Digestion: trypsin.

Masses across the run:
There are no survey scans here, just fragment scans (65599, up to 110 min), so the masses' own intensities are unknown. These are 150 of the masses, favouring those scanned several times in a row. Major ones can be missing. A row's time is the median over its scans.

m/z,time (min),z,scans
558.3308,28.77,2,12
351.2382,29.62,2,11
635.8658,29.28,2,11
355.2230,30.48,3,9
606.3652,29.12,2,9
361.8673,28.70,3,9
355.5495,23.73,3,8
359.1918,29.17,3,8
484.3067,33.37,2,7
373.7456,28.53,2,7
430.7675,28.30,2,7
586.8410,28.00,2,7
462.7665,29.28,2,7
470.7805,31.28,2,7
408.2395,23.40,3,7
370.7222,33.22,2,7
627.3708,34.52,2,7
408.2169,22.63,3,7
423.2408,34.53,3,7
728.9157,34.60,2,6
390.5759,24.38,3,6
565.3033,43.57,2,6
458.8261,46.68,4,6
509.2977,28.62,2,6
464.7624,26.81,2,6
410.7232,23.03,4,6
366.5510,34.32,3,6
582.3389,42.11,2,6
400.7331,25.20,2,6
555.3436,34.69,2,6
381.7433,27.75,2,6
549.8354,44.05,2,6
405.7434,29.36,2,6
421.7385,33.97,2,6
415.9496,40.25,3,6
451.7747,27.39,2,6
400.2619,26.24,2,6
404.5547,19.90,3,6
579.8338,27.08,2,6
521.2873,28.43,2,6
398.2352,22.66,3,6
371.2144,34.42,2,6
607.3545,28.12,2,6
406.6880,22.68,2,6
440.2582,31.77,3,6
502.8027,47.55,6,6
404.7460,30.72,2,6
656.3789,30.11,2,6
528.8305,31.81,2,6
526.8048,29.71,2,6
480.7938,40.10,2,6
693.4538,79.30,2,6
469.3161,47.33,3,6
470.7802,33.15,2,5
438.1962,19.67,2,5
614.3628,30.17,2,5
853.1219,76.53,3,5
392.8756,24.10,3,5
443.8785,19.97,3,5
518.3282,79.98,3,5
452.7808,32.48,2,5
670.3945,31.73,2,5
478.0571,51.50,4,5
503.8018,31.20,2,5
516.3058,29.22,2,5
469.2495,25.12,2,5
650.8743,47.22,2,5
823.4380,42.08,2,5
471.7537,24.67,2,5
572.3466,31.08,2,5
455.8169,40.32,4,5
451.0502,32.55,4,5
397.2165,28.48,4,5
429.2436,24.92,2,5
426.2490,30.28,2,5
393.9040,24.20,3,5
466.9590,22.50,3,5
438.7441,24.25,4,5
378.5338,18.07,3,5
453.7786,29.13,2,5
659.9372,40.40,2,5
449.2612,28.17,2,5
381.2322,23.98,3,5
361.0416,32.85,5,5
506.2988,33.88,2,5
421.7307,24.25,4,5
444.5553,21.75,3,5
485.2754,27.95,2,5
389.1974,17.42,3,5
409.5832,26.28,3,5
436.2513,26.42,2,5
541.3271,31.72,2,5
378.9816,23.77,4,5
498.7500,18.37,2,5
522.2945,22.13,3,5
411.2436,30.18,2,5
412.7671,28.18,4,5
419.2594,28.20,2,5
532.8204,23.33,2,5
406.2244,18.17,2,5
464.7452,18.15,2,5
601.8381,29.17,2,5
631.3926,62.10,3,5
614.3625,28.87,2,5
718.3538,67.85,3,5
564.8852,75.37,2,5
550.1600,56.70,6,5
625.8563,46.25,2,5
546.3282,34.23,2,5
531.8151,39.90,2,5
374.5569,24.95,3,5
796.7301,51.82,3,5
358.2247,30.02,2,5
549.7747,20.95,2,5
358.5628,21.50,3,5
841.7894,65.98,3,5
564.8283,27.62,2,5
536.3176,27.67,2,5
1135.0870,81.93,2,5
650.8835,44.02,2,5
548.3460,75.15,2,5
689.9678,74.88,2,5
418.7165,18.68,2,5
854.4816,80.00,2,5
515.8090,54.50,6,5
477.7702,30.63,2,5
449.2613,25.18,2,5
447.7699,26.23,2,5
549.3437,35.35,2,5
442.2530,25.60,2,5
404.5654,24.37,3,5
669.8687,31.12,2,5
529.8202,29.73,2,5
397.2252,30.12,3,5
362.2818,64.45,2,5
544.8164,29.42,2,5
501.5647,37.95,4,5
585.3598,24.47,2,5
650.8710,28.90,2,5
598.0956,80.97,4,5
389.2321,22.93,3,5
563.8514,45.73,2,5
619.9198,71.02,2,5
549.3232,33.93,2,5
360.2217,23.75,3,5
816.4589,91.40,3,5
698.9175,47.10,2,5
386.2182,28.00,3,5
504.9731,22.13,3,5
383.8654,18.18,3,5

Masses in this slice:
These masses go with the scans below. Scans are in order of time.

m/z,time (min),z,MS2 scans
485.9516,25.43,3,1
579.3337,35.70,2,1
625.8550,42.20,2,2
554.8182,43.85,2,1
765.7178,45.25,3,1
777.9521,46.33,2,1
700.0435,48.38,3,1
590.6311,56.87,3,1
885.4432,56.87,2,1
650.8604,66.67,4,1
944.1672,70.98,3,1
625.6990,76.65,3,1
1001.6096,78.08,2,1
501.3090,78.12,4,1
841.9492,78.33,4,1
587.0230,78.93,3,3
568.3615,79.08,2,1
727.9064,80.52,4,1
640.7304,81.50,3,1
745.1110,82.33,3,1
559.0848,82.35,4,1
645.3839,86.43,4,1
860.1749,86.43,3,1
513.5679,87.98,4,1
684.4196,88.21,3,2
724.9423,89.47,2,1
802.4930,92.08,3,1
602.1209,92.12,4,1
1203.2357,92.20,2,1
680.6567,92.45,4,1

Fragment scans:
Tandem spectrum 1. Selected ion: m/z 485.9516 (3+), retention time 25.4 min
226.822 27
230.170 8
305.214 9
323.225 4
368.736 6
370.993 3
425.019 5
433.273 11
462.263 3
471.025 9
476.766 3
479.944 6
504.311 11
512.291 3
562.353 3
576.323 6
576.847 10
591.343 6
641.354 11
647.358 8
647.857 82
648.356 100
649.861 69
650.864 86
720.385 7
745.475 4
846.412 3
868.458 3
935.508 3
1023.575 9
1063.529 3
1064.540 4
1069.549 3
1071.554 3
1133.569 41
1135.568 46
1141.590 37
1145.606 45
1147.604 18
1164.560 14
Call: [TMTpro]-QASEK[TMTpro]ER - 0.90
Peak labels:
* 305.214 = whole tag
* 368.736 = y3 2+
* 433.273 = b1
* 479.944 = precursor-H2O 3+
* 504.311 = b2
* 512.291 = y6 2+
* 576.847 = b5 2+
* 591.343 = b3
* 720.385 = b4
* 935.508 = y5-NH3
* 1023.575 = y6

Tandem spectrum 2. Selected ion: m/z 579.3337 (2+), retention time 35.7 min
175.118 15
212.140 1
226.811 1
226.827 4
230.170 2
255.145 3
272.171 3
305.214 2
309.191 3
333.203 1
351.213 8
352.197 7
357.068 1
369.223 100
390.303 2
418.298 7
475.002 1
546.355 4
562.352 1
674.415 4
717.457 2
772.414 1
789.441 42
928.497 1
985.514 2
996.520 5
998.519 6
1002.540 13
Call: [TMTpro]-LQQDPPR - 0.99
Peak labels:
* 175.118 = y1
* 255.145 = y2-NH3
* 272.171 = y2
* 305.214 = whole tag
* 351.213 = y3-H2O
* 352.197 = y3-NH3
* 369.223 = y3
* 390.303 = a1
* 418.298 = b1
* 546.355 = b2
* 674.415 = b3
* 772.414 = b4-NH3
* 789.441 = b4

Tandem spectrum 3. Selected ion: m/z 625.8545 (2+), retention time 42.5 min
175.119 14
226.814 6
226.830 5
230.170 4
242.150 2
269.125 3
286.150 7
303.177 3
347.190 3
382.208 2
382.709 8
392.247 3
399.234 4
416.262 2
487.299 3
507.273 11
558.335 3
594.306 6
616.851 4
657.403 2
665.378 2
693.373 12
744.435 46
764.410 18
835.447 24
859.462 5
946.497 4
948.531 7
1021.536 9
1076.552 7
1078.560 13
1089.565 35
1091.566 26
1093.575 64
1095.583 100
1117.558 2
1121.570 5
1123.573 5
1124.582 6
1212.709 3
Call: [TMTpro]-SDSVAALQR - 0.99
Peak labels:
* 175.119 = y1
* 242.150 = int(VAA)
* 286.150 = y2-NH3
* 303.177 = y2
* 392.247 = b1
* 399.234 = y3-NH3
* 416.262 = y3
* 487.299 = y4
* 507.273 = b2
* 558.335 = y5
* 594.306 = b3
* 616.851 = precursor-H2O 2+
* 657.403 = y6
* 665.378 = a4
* 693.373 = b4
* 744.435 = y7
* 764.410 = b5
* 835.447 = b6
* 859.462 = y8
* 948.531 = b7

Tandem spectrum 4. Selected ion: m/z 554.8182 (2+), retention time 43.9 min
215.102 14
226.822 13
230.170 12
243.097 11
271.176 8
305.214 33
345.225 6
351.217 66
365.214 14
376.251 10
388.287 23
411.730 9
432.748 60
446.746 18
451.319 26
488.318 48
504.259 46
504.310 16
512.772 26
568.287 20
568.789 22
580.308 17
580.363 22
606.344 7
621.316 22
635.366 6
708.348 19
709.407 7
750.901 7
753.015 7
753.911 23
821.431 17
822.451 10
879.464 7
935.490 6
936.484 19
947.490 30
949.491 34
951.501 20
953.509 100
Call: [TMTpro]-SNDSLLR - 0.50; other - 0.50
Peak labels:
* 271.176 = y2-NH3
* 305.214 = whole tag
* 488.318 = y4
* 621.316 = b3
* 708.348 = b4
* 821.431 = b5

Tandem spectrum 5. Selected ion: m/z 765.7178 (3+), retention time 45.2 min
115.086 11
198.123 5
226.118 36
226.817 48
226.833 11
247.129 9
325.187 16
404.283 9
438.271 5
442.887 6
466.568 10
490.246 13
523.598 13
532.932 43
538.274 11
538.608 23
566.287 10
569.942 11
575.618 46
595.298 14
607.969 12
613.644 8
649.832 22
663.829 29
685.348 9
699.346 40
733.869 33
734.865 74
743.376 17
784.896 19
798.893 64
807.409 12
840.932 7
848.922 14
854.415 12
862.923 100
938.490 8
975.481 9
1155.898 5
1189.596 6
Call: [TMTpro]-VYAGNEHNHAAQQPQVLD - 0.99
Peak labels:
* 198.123 = int(QP-CO)
* 226.118 = int(QP)
* 247.129 = y2
* 325.187 = int(PQV)
* 404.283 = b1
* 438.271 = int(PQVL)
* 538.274 = b7 2+
* 595.298 = b8 2+
* 663.829 = b9 2+
* 699.346 = b10 2+
* 734.865 = b11 2+
* 798.893 = b12 2+
* 854.415 = b13-NH3 2+
* 862.923 = b13 2+
* 938.490 = b6
* 975.481 = b15 2+
* 1189.596 = b8

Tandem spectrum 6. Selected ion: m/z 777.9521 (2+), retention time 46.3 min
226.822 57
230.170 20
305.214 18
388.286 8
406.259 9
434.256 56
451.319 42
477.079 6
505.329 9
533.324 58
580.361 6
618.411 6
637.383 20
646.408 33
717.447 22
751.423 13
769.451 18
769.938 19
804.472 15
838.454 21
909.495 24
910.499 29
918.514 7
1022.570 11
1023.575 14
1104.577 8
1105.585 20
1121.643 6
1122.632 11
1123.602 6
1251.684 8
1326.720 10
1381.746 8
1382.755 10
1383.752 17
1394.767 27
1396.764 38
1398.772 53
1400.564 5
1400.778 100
Call: [TMTpro]-EVIASNGEK[TMTpro] - 0.99
Peak labels:
* 305.214 = whole tag
* 406.259 = a1
* 434.256 = b1
* 451.319 = y1
* 505.329 = a2
* 533.324 = b2
* 580.361 = y2
* 618.411 = a3
* 637.383 = y3
* 646.408 = b3
* 717.447 = b4
* 751.423 = y4
* 804.472 = b5
* 838.454 = y5
* 909.495 = y6
* 918.514 = b6
* 1022.570 = y7
* 1104.577 = b8
* 1121.643 = y8

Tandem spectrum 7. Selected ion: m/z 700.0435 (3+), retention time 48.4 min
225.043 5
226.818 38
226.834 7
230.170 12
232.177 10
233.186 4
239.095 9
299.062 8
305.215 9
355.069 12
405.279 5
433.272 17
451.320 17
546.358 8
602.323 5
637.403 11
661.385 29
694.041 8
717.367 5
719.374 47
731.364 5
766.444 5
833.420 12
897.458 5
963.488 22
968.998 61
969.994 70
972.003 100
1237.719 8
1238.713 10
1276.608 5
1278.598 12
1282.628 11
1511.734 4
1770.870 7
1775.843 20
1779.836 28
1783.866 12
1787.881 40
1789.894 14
Call: [TMTpro]-QLDNGQSREEWK[TMTpro] - 0.99
Peak labels:
* 305.215 = whole tag
* 405.279 = a1
* 433.272 = b1
* 451.320 = y1
* 546.358 = b2
* 602.323 = b8 2+
* 637.403 = y2
* 661.385 = b3
* 694.041 = precursor-H2O 3+
* 719.374 = y9 2+
* 731.364 = b10 2+
* 766.444 = y3

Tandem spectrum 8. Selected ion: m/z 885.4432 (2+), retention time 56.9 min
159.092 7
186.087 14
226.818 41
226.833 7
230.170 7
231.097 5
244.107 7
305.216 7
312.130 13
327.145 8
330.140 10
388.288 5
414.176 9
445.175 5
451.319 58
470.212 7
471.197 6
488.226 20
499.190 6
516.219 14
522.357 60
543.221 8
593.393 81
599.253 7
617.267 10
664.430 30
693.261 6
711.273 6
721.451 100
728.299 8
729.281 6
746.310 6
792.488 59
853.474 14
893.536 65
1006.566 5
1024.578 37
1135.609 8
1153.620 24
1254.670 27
Call: NASGWTEMTAGAAAK[TMTpro] - 0.99
Peak labels:
* 159.092 = imm W
* 186.087 = b2
* 231.097 = int(TE)
* 244.107 = int(GW)
* 305.216 = whole tag
* 312.130 = b4-H2O
* 330.140 = b4
* 451.319 = y1
* 488.226 = a5
* 499.190 = b5-NH3
* 516.219 = b5
* 522.357 = y2
* 593.393 = y3
* 599.253 = b6-H2O
* 617.267 = b6
* 664.430 = y4
* 721.451 = y5
* 728.299 = b7-H2O
* 729.281 = b7-NH3
* 746.310 = b7
* 792.488 = y6
* 893.536 = y7
* 1006.566 = y8-H2O
* 1024.578 = y8
* 1135.609 = y9-H2O
* 1153.620 = y9
* 1254.670 = y10

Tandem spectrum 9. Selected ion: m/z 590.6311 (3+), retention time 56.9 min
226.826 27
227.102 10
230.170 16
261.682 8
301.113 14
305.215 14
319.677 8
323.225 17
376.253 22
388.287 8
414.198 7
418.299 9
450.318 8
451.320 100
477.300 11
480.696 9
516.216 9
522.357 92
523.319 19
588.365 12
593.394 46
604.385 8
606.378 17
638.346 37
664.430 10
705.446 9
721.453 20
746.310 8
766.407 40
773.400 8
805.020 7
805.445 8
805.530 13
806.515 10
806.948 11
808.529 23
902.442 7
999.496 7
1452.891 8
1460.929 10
Same neutral mass as scan 8, in a different charge state and at about the same time. Shared peaks include that scan's b5, b7, y1, y2, y3, y4 and y5.
Call: NASGWTEMTAGAAAK[TMTpro] - 0.99
Peak labels:
* 261.682 = y2 2+
* 305.215 = whole tag
* 451.320 = y1
* 516.216 = b5
* 522.357 = y2
* 593.394 = y3
* 664.430 = y4
* 721.453 = y5
* 746.310 = b7

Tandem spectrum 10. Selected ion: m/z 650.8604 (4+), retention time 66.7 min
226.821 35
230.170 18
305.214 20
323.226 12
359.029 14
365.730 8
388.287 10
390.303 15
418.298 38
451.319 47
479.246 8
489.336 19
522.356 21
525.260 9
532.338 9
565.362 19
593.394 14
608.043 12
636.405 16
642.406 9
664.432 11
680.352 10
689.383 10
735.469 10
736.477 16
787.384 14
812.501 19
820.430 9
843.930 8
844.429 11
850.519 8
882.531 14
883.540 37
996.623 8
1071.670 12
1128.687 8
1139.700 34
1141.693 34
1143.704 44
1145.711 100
Call: [TMTpro]-ANAGAMHFHFGQLIAHAAK[TMTpro] - 0.99
Peak labels:
* 305.214 = whole tag
* 365.730 = y4 2+
* 451.319 = y1
* 479.246 = b7 2+
* 522.356 = y2
* 525.260 = b12 3+
* 593.394 = y3
* 689.383 = b5
* 787.384 = b12 2+
* 820.430 = b6
* 843.930 = b13 2+
* 844.429 = b13 2+ 13C

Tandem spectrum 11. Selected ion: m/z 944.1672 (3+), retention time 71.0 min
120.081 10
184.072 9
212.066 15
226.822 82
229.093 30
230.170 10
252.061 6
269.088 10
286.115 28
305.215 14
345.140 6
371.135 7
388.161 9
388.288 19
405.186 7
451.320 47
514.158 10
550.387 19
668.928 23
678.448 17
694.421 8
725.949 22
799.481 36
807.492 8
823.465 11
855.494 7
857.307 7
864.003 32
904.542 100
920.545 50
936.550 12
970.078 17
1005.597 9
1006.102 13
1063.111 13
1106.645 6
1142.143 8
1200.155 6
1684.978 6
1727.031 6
Call: NNGFDGTDAVLEFNK[TMTpro]PEQVK[TMTpro] - 0.99
Peak labels:
* 120.081 = imm F
* 212.066 = b2-NH3
* 229.093 = b2
* 269.088 = b3-NH3
* 286.115 = b3
* 305.215 = whole tag
* 345.140 = int(GTDA)
* 451.320 = y1
* 550.387 = y2
* 668.928 = y6 2+
* 678.448 = y3
* 694.421 = int(FNK[TMTpro])
* 725.949 = y7 2+
* 799.481 = y8 2+
* 807.492 = y4
* 823.465 = int(EFNK[TMTpro])
* 855.494 = y9-NH3 2+
* 864.003 = y9 2+
* 904.542 = y5
* 920.545 = y10 2+
* 970.078 = y11 2+
* 1005.597 = y12 2+
* 1006.102 = y12 2+ 13C
* 1063.111 = y13 2+
* 1142.143 = y15 2+

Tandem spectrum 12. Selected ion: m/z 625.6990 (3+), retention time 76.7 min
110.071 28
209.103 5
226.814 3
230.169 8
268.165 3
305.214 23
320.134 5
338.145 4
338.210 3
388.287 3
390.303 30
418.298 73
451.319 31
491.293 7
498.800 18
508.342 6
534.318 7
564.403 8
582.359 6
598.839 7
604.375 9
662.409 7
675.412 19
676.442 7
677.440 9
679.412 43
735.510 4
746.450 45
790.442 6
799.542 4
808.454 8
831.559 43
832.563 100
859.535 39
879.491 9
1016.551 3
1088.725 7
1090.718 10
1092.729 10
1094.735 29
Call: [TMTpro]-WLAAIHAEPMK[TMTpro] - 0.99
Peak labels:
* 110.071 = imm H
* 209.103 = int(HA)
* 305.214 = whole tag
* 320.134 = int(HAE-H2O)
* 338.145 = int(HAE)
* 451.319 = y1
* 491.293 = b1
* 498.800 = b6 2+
* 534.318 = b7 2+
* 582.359 = y2
* 598.839 = b8 2+
* 604.375 = b2
* 675.412 = b3
* 679.412 = y3
* 746.450 = b4
* 790.442 = y4-H2O
* 808.454 = y4
* 859.535 = b5
* 879.491 = y5
* 1016.551 = y6

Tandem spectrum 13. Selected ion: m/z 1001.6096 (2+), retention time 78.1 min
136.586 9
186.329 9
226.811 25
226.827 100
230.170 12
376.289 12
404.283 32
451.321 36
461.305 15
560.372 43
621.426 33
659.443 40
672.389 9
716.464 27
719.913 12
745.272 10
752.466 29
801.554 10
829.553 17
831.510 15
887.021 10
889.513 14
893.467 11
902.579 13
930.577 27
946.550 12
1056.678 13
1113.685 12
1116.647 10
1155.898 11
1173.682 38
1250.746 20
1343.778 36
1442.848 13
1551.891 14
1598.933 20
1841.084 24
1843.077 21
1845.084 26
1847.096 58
Call: [TMTpro]-VGVVGIGGLGHMGIK[TMTpro] - 0.99
Peak labels:
* 376.289 = a1
* 404.283 = b1
* 451.321 = y1
* 461.305 = b2
* 560.372 = b3
* 621.426 = y3
* 659.443 = b4
* 672.389 = y11 2+
* 716.464 = b5
* 719.913 = b13 2+
* 752.466 = y4
* 801.554 = a6
* 829.553 = b6
* 889.513 = y5
* 946.550 = y6
* 1056.678 = b9
* 1113.685 = b10
* 1116.647 = y8
* 1173.682 = y9
* 1250.746 = b11
* 1343.778 = y11
* 1442.848 = y12
* 1551.891 = b14
* 1598.933 = y14

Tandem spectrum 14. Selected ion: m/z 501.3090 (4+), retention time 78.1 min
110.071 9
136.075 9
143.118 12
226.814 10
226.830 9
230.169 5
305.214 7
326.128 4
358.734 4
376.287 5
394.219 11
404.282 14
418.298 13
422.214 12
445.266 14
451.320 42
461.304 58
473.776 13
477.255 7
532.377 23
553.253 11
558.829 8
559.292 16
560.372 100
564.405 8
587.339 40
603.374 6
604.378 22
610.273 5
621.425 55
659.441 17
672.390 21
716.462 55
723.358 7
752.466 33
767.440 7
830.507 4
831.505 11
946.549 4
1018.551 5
The same neutral mass as scan 13, in a different charge state and at about the same time. Shared peaks include that scan's b3, b4, b5, y1, y3, y4, y6 and y11 2+.
Call: [TMTpro]-VGVVGIGGLGHMGIK[TMTpro] - 0.99
Peak labels:
* 110.071 = imm H
* 305.214 = whole tag
* 326.128 = int(GHM)
* 376.287 = a1
* 404.282 = b1
* 445.266 = y5 2+
* 451.320 = y1
* 461.304 = b2
* 473.776 = y6 2+
* 532.377 = a3
* 558.829 = y8 2+
* 560.372 = b3
* 564.405 = y2
* 587.339 = y9 2+
* 621.425 = y3
* 659.441 = b4
* 672.390 = y11 2+
* 716.462 = b5
* 752.466 = y4
* 767.440 = b14-H2O 2+
* 946.549 = y6

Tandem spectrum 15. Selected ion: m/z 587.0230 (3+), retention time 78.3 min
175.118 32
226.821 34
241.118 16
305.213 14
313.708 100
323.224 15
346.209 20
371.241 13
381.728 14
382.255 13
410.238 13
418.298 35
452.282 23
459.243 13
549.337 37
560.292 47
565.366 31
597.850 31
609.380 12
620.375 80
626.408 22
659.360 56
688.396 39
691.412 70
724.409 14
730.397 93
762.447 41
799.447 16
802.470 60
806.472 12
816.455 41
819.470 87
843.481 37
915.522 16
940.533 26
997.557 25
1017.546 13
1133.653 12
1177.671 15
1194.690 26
Call: [TMTpro]-FLPGSLVDVRPVR - 0.99
Peak labels:
* 175.118 = y1
* 305.213 = whole tag
* 313.708 = y5 2+
* 371.241 = y3
* 452.282 = b1
* 565.366 = b2
* 597.850 = y11 2+
* 609.380 = y5-NH3
* 626.408 = y5
* 724.409 = y6-NH3
* 806.472 = b5
* 1133.653 = b8
* 1177.671 = y11-NH3
* 1194.690 = y11

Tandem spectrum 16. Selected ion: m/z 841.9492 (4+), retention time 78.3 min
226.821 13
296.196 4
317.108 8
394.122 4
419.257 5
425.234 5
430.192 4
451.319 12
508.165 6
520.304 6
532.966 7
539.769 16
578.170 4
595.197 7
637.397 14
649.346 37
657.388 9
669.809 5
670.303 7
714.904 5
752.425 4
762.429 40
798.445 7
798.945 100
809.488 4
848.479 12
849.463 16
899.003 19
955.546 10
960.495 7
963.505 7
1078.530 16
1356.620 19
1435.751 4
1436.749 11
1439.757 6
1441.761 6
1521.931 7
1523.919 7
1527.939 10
Call: [TMTpro]-NTELSNDYDVLTVPADEK[TMTpro]DWK[TMTpro] - 0.99
Peak labels:
* 317.108 = int(SND)
* 394.122 = int(DYD)
* 419.257 = b1
* 430.192 = int(LSND)
* 451.319 = y1
* 508.165 = int(NDYD)
* 520.304 = b2
* 532.966 = y8 3+
* 637.397 = y2
* 649.346 = b3
* 657.388 = y5 2+
* 714.904 = y6 2+
* 752.425 = y3
* 762.429 = b4
* 798.945 = y8 2+
* 848.479 = y9 2+
* 849.463 = b5
* 899.003 = y10 2+
* 955.546 = y11 2+
* 960.495 = int(PADEK[TMTpro]D)
* 963.505 = b6
* 1078.530 = b7
* 1356.620 = b9

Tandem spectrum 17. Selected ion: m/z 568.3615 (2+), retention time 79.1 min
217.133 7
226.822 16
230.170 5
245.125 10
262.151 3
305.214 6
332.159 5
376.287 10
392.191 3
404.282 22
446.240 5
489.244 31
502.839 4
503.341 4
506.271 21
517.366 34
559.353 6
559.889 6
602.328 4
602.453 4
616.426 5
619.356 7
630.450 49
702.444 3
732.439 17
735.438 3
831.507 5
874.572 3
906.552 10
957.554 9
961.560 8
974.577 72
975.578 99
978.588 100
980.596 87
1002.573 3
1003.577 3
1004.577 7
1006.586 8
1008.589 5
Call: [TMTpro]-VLLPFSR - 0.60; other - 0.40
Peak labels:
* 245.125 = y2-NH3
* 262.151 = y2
* 305.214 = whole tag
* 332.159 = int(PFS)
* 376.287 = a1
* 392.191 = y3-NH3
* 404.282 = b1
* 489.244 = y4-NH3
* 506.271 = y4
* 517.366 = b2
* 559.353 = precursor-H2O 2+
* 602.328 = y5-NH3
* 602.453 = a3
* 619.356 = y5
* 630.450 = b3
* 732.439 = y6
* 874.572 = b5

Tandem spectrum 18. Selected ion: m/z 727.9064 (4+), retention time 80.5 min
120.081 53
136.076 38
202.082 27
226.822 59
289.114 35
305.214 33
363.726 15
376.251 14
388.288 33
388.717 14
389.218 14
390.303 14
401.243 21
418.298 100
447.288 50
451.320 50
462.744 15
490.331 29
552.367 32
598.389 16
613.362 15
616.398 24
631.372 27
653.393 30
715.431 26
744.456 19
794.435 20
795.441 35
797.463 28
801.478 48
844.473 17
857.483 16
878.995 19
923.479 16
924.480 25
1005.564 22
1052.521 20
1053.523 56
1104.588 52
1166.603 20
Call: [TMTpro]-LPTQGFGFYGK[TMTpro]PYEYTK[TMTpro] - 0.99
Peak labels:
* 120.081 = imm F
* 136.076 = imm Y
* 305.214 = whole tag
* 390.303 = a1
* 418.298 = b1
* 451.320 = y1
* 490.331 = int(GK[TMTpro])
* 552.367 = y2
* 598.389 = b3-H2O
* 616.398 = b3
* 653.393 = int(YGK[TMTpro])
* 715.431 = y3
* 744.456 = b4
* 797.463 = y8 2+
* 801.478 = b5
* 844.473 = y4
* 878.995 = y9 2+
* 1005.564 = b7
* 1104.588 = y6

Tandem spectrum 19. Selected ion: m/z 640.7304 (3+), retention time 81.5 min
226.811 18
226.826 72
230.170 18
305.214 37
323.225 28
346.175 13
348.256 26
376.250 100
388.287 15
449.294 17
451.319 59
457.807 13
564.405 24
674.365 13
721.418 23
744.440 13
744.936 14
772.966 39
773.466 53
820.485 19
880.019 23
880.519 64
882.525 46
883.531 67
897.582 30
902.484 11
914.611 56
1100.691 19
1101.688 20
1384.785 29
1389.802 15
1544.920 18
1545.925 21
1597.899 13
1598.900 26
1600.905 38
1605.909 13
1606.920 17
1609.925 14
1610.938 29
Call: [TMTpro]-APFTVWPPLRK[TMTpro] - 0.95
Peak labels:
* 305.214 = whole tag
* 346.175 = int(PFT)
* 348.256 = a1
* 376.250 = b1
* 449.294 = y5-NH3 2+
* 451.319 = y1
* 457.807 = y5 2+
* 721.418 = b4
* 772.966 = y10 2+
* 773.466 = y10 2+ 13C
* 820.485 = b5
* 897.582 = y5-NH3
* 914.611 = y5
* 1100.691 = y6
* 1101.688 = y6 13C
* 1544.920 = y10
* 1545.925 = y10 13C

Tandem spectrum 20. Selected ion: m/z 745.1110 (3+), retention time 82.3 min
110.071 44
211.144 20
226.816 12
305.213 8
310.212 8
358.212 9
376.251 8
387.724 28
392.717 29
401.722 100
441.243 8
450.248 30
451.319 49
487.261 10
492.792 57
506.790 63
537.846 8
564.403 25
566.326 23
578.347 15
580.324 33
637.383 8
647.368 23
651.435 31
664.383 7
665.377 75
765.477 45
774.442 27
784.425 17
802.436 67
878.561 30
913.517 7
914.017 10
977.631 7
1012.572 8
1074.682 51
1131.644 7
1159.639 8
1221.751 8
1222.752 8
Call: [TMTpro]-ATTSHPLFPVLNSLK[TMTpro] - 0.99
Peak labels:
* 110.071 = imm H
* 211.144 = int(PL)
* 305.213 = whole tag
* 310.212 = int(PVL)
* 358.212 = int(PLF)
* 376.251 = b1
* 392.717 = b5-H2O 2+
* 401.722 = b5 2+
* 441.243 = b6-H2O 2+
* 450.248 = b6 2+
* 451.319 = y1
* 506.790 = b7 2+
* 537.846 = y7 2+
* 564.403 = y2
* 578.347 = b3
* 580.324 = b8 2+
* 637.383 = a4
* 647.368 = b4-H2O
* 651.435 = y3
* 665.377 = b4
* 765.477 = y4
* 774.442 = a5
* 784.425 = b5-H2O
* 802.436 = b5
* 878.561 = y5
* 977.631 = y6
* 1012.572 = b7
* 1074.682 = y7
* 1131.644 = a8
* 1159.639 = b8
* 1221.751 = y8
* 1222.752 = y8 13C

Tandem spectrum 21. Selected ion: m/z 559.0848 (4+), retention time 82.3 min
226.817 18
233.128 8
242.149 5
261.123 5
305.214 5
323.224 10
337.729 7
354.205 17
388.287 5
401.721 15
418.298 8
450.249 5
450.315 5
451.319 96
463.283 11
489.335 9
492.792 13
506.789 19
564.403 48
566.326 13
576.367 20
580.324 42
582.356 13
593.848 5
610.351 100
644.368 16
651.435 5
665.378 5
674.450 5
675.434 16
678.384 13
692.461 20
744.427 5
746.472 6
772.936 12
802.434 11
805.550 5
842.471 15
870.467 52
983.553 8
The same neutral mass as scan 20, in a different charge state and at about the same time. The peaks in common include that scan's b5, b5 2+, b6 2+, b7 2+, b8 2+, y1, y2 and y3.
Call: [TMTpro]-ATTSHPLFPVLNSLK[TMTpro] - 0.99
Peak labels:
* 305.214 = whole tag
* 401.721 = b5 2+
* 450.249 = b6 2+
* 451.319 = y1
* 506.789 = b7 2+
* 564.403 = y2
* 580.324 = b8 2+
* 651.435 = y3
* 665.378 = b4
* 678.384 = b10 2+
* 802.434 = b5

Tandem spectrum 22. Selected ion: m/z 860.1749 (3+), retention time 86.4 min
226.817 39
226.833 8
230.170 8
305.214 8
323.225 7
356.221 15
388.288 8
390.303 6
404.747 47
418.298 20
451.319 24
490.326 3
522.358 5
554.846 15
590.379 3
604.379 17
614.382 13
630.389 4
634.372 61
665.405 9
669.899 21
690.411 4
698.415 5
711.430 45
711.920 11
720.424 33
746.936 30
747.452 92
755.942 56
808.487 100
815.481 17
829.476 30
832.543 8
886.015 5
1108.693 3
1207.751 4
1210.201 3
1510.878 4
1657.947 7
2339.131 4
Call: [TMTpro]-LK[TMTpro]EEVMTAFIPPYK[TMTpro] - 0.99
Peak labels:
* 305.214 = whole tag
* 356.221 = y3 2+
* 390.303 = a1
* 404.747 = y4 2+
* 418.298 = b1
* 451.319 = y1
* 490.326 = b3 2+
* 554.846 = b4 2+
* 604.379 = b5 2+
* 614.382 = y2
* 669.899 = b6 2+
* 711.430 = y3
* 720.424 = b7 2+
* 746.936 = b8-H2O 2+
* 755.942 = b8 2+
* 808.487 = y4
* 829.476 = b9 2+
* 886.015 = b10 2+
* 1108.693 = b4
* 1207.751 = b5
* 1510.878 = b8
* 1657.947 = b9

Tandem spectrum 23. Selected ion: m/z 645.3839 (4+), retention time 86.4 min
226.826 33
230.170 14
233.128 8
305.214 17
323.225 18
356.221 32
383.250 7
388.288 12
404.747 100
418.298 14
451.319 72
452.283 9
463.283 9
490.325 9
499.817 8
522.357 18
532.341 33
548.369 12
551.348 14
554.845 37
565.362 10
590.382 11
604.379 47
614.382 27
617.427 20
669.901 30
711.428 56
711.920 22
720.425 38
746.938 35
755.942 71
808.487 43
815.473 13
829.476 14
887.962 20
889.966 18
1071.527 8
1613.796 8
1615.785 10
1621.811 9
The same neutral mass as scan 22, in a different charge state and at about the same time. Shared peaks include that scan's b8 2+, b9 2+, y1, y2, y3, y3 2+, y4 and y4 2+.
Call: [TMTpro]-LK[TMTpro]EEVMTAFIPPYK[TMTpro] - 0.99
Peak labels:
* 305.214 = whole tag
* 356.221 = y3 2+
* 404.747 = y4 2+
* 418.298 = b1
* 451.319 = y1
* 490.325 = b3 2+
* 554.845 = b4 2+
* 604.379 = b5 2+
* 614.382 = y2
* 669.901 = b6 2+
* 711.428 = y3
* 720.425 = b7 2+
* 746.938 = b8-H2O 2+
* 755.942 = b8 2+
* 808.487 = y4
* 829.476 = b9 2+

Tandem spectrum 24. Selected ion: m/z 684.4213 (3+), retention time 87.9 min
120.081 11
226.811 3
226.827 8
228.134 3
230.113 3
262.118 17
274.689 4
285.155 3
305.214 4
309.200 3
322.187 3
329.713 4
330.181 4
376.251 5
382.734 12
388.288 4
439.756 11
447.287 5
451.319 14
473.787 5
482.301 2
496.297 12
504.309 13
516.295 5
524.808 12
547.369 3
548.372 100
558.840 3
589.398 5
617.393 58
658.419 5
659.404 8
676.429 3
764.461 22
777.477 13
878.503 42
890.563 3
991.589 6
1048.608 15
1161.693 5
Call: [TMTpro]-AAGIFNIGLITQPK[TMTpro] - 0.99
Peak labels:
* 120.081 = imm F
* 228.134 = int(NI)
* 230.113 = int(TQ)
* 262.118 = int(FN)
* 274.689 = y2 2+
* 285.155 = int(NIG)
* 305.214 = whole tag
* 376.251 = b1
* 447.287 = b2
* 451.319 = y1
* 504.309 = b3
* 548.372 = y2
* 589.398 = a4
* 617.393 = b4
* 658.419 = y3-H2O
* 659.404 = y3-NH3
* 676.429 = y3
* 764.461 = b5
* 777.477 = y4
* 878.503 = b6
* 890.563 = y5
* 991.589 = b7
* 1048.608 = b8
* 1161.693 = b9

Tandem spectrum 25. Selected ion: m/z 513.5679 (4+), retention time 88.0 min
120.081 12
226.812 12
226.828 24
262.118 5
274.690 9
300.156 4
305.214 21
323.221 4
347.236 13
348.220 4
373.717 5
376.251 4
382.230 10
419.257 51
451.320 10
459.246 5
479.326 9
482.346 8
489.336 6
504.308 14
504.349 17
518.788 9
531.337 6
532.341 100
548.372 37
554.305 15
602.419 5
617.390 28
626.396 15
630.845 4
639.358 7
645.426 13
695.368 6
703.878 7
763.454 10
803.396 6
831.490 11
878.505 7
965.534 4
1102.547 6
Same neutral mass as scan 24, in a different charge state and at about the same time. Recurring here: scan 24's b1, b3, b4, b6, y1, y2 and y2 2+.
Call: [TMTpro]-AAGIFNIGLITQPK[TMTpro] - 0.90
Peak labels:
* 120.081 = imm F
* 274.690 = y2 2+
* 305.214 = whole tag
* 376.251 = b1
* 451.320 = y1
* 504.308 = b3
* 548.372 = y2
* 617.390 = b4
* 878.505 = b6

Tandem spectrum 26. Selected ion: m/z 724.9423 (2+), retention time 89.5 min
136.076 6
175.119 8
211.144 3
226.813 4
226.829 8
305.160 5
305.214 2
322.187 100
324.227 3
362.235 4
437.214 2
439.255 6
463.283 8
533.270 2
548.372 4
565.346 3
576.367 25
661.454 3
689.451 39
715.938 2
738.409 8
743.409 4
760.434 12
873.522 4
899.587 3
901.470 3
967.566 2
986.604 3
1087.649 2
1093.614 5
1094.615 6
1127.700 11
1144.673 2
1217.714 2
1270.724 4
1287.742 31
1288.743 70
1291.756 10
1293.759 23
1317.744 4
Call: [TMTpro]-GTIIPILDFR - 0.99
Peak labels:
* 175.119 = y1
* 211.144 = int(IP)
* 305.160 = y2-NH3
* 305.214 = whole tag
* 322.187 = y2
* 324.227 = int(IIP)
* 362.235 = b1
* 437.214 = y3
* 439.255 = int(PILD)
* 463.283 = b2
* 533.270 = y4-NH3
* 548.372 = a3
* 576.367 = b3
* 661.454 = a4
* 689.451 = b4
* 715.938 = precursor-H2O 2+
* 743.409 = y6-NH3
* 760.434 = y6
* 873.522 = y7
* 899.587 = b6
* 986.604 = y8
* 1087.649 = y9
* 1127.700 = b8

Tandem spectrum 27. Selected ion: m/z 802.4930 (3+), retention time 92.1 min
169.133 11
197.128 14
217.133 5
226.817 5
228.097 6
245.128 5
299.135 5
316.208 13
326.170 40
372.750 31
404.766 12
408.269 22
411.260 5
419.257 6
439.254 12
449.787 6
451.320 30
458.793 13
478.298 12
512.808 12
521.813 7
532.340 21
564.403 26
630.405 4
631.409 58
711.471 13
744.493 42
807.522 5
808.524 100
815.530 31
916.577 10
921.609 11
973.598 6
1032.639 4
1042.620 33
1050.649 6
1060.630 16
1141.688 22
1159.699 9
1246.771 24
Call: [TMTpro]-NIVIATGSVPVELPFLK[TMTpro] - 0.99
Peak labels:
* 169.133 = int(VP-CO)
* 197.128 = int(VP)
* 217.133 = int(PF-CO)
* 245.128 = int(PF)
* 326.170 = int(PVE)
* 404.766 = y4 2+
* 419.257 = b1
* 439.254 = int(PVEL)
* 451.320 = y1
* 532.340 = b2
* 564.403 = y2
* 631.409 = b3
* 711.471 = y3
* 744.493 = b4
* 808.524 = y4
* 815.530 = b5
* 916.577 = b6
* 921.609 = y5
* 973.598 = b7
* 1032.639 = y6-H2O
* 1042.620 = b8-H2O
* 1050.649 = y6
* 1060.630 = b8
* 1141.688 = b9-H2O
* 1159.699 = b9
* 1246.771 = y8

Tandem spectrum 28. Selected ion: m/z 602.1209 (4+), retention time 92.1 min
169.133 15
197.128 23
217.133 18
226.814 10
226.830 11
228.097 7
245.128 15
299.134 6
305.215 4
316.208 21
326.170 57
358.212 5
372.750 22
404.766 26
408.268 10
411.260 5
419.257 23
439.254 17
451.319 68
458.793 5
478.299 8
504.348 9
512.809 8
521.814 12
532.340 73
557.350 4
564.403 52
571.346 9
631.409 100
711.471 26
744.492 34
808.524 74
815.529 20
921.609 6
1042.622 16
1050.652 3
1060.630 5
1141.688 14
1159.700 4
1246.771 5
Same neutral mass as scan 27, at another charge and at about the same time. The peaks in common include scan 27's y1, y2, y3, y4, y4 2+, y5, y6 and y8.
Call: [TMTpro]-NIVIATGSVPVELPFLK[TMTpro] - 0.99
Peak labels:
* 169.133 = int(VP-CO)
* 197.128 = int(VP)
* 217.133 = int(PF-CO)
* 245.128 = int(PF)
* 305.215 = whole tag
* 326.170 = int(PVE)
* 358.212 = int(LPF)
* 404.766 = y4 2+
* 419.257 = b1
* 439.254 = int(PVEL)
* 451.319 = y1
* 504.348 = a2
* 532.340 = b2
* 564.403 = y2
* 631.409 = b3
* 711.471 = y3
* 744.492 = b4
* 808.524 = y4
* 815.529 = b5
* 921.609 = y5
* 1042.622 = b8-H2O
* 1050.652 = y6
* 1060.630 = b8
* 1141.688 = b9-H2O
* 1159.700 = b9
* 1246.771 = y8

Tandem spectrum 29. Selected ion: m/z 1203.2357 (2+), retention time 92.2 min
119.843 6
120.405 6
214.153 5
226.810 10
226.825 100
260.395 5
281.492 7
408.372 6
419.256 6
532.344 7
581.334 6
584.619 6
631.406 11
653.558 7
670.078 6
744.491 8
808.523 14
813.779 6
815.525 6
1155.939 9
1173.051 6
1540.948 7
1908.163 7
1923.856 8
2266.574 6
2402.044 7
The same neutral mass as scan 27, in a different charge state and at about the same time. The peaks in common include that scan's b1, b2, b3, b4, b5 and y4.
Call: [TMTpro]-NIVIATGSVPVELPFLK[TMTpro] - 0.90
Peak labels:
* 419.256 = b1
* 532.344 = b2
* 631.406 = b3
* 744.491 = b4
* 808.523 = y4
* 815.525 = b5

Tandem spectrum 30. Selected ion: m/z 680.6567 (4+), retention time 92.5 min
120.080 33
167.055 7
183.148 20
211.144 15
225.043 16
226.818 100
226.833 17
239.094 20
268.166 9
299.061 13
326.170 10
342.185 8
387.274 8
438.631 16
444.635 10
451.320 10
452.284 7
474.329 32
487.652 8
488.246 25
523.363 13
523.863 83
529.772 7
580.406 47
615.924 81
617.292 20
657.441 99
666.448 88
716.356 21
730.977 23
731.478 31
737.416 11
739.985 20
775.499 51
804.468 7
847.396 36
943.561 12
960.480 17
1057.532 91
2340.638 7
Call: [TMTpro]-K[TMTpro]PIVLATFAIPLMVESPER - 0.99
Peak labels:
* 120.080 = imm F
* 183.148 = int(PI-CO)
* 211.144 = int(PI)
* 342.185 = int(PLM)
* 474.329 = b3 2+
* 488.246 = y4
* 523.863 = b4 2+
* 580.406 = b5 2+
* 615.924 = b6 2+
* 617.292 = y5
* 657.441 = b7-H2O 2+
* 666.448 = b7 2+
* 716.356 = y6
* 730.977 = b8-H2O 2+
* 731.478 = b8-H2O 2+ 13C
* 739.985 = b8 2+
* 775.499 = b9 2+
* 847.396 = y7
* 960.480 = y8
* 1057.532 = y9

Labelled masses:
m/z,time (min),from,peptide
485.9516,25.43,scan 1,[TMTpro]-QASEK[TMTpro]ER
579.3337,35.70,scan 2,[TMTpro]-LQQDPPR
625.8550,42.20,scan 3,[TMTpro]-SDSVAALQR
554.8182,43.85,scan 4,[TMTpro]-SNDSLLR (uncertain)
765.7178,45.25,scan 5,[TMTpro]-VYAGNEHNHAAQQPQVLD
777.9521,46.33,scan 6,[TMTpro]-EVIASNGEK[TMTpro]
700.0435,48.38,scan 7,[TMTpro]-QLDNGQSREEWK[TMTpro]
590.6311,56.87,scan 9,NASGWTEMTAGAAAK[TMTpro]
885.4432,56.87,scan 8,NASGWTEMTAGAAAK[TMTpro]
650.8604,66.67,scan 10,[TMTpro]-ANAGAMHFHFGQLIAHAAK[TMTpro]
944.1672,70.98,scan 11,NNGFDGTDAVLEFNK[TMTpro]PEQVK[TMTpro]
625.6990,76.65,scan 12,[TMTpro]-WLAAIHAEPMK[TMTpro]
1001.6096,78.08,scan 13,[TMTpro]-VGVVGIGGLGHMGIK[TMTpro]
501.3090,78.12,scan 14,[TMTpro]-VGVVGIGGLGHMGIK[TMTpro]
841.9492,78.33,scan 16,[TMTpro]-NTELSNDYDVLTVPADEK[TMTpro]DWK[TMTpro]
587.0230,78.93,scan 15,[TMTpro]-FLPGSLVDVRPVR
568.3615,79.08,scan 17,[TMTpro]-VLLPFSR (uncertain)
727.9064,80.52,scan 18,[TMTpro]-LPTQGFGFYGK[TMTpro]PYEYTK[TMTpro]
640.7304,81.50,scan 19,[TMTpro]-APFTVWPPLRK[TMTpro]
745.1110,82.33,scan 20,[TMTpro]-ATTSHPLFPVLNSLK[TMTpro]
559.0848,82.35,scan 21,[TMTpro]-ATTSHPLFPVLNSLK[TMTpro]
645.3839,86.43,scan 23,[TMTpro]-LK[TMTpro]EEVMTAFIPPYK[TMTpro]
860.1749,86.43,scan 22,[TMTpro]-LK[TMTpro]EEVMTAFIPPYK[TMTpro]
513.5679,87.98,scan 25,[TMTpro]-AAGIFNIGLITQPK[TMTpro]
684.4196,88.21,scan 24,[TMTpro]-AAGIFNIGLITQPK[TMTpro]
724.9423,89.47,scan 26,[TMTpro]-GTIIPILDFR
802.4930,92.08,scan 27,[TMTpro]-NIVIATGSVPVELPFLK[TMTpro]
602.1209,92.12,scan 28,[TMTpro]-NIVIATGSVPVELPFLK[TMTpro]
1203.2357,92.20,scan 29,[TMTpro]-NIVIATGSVPVELPFLK[TMTpro]
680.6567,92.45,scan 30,[TMTpro]-K[TMTpro]PIVLATFAIPLMVESPER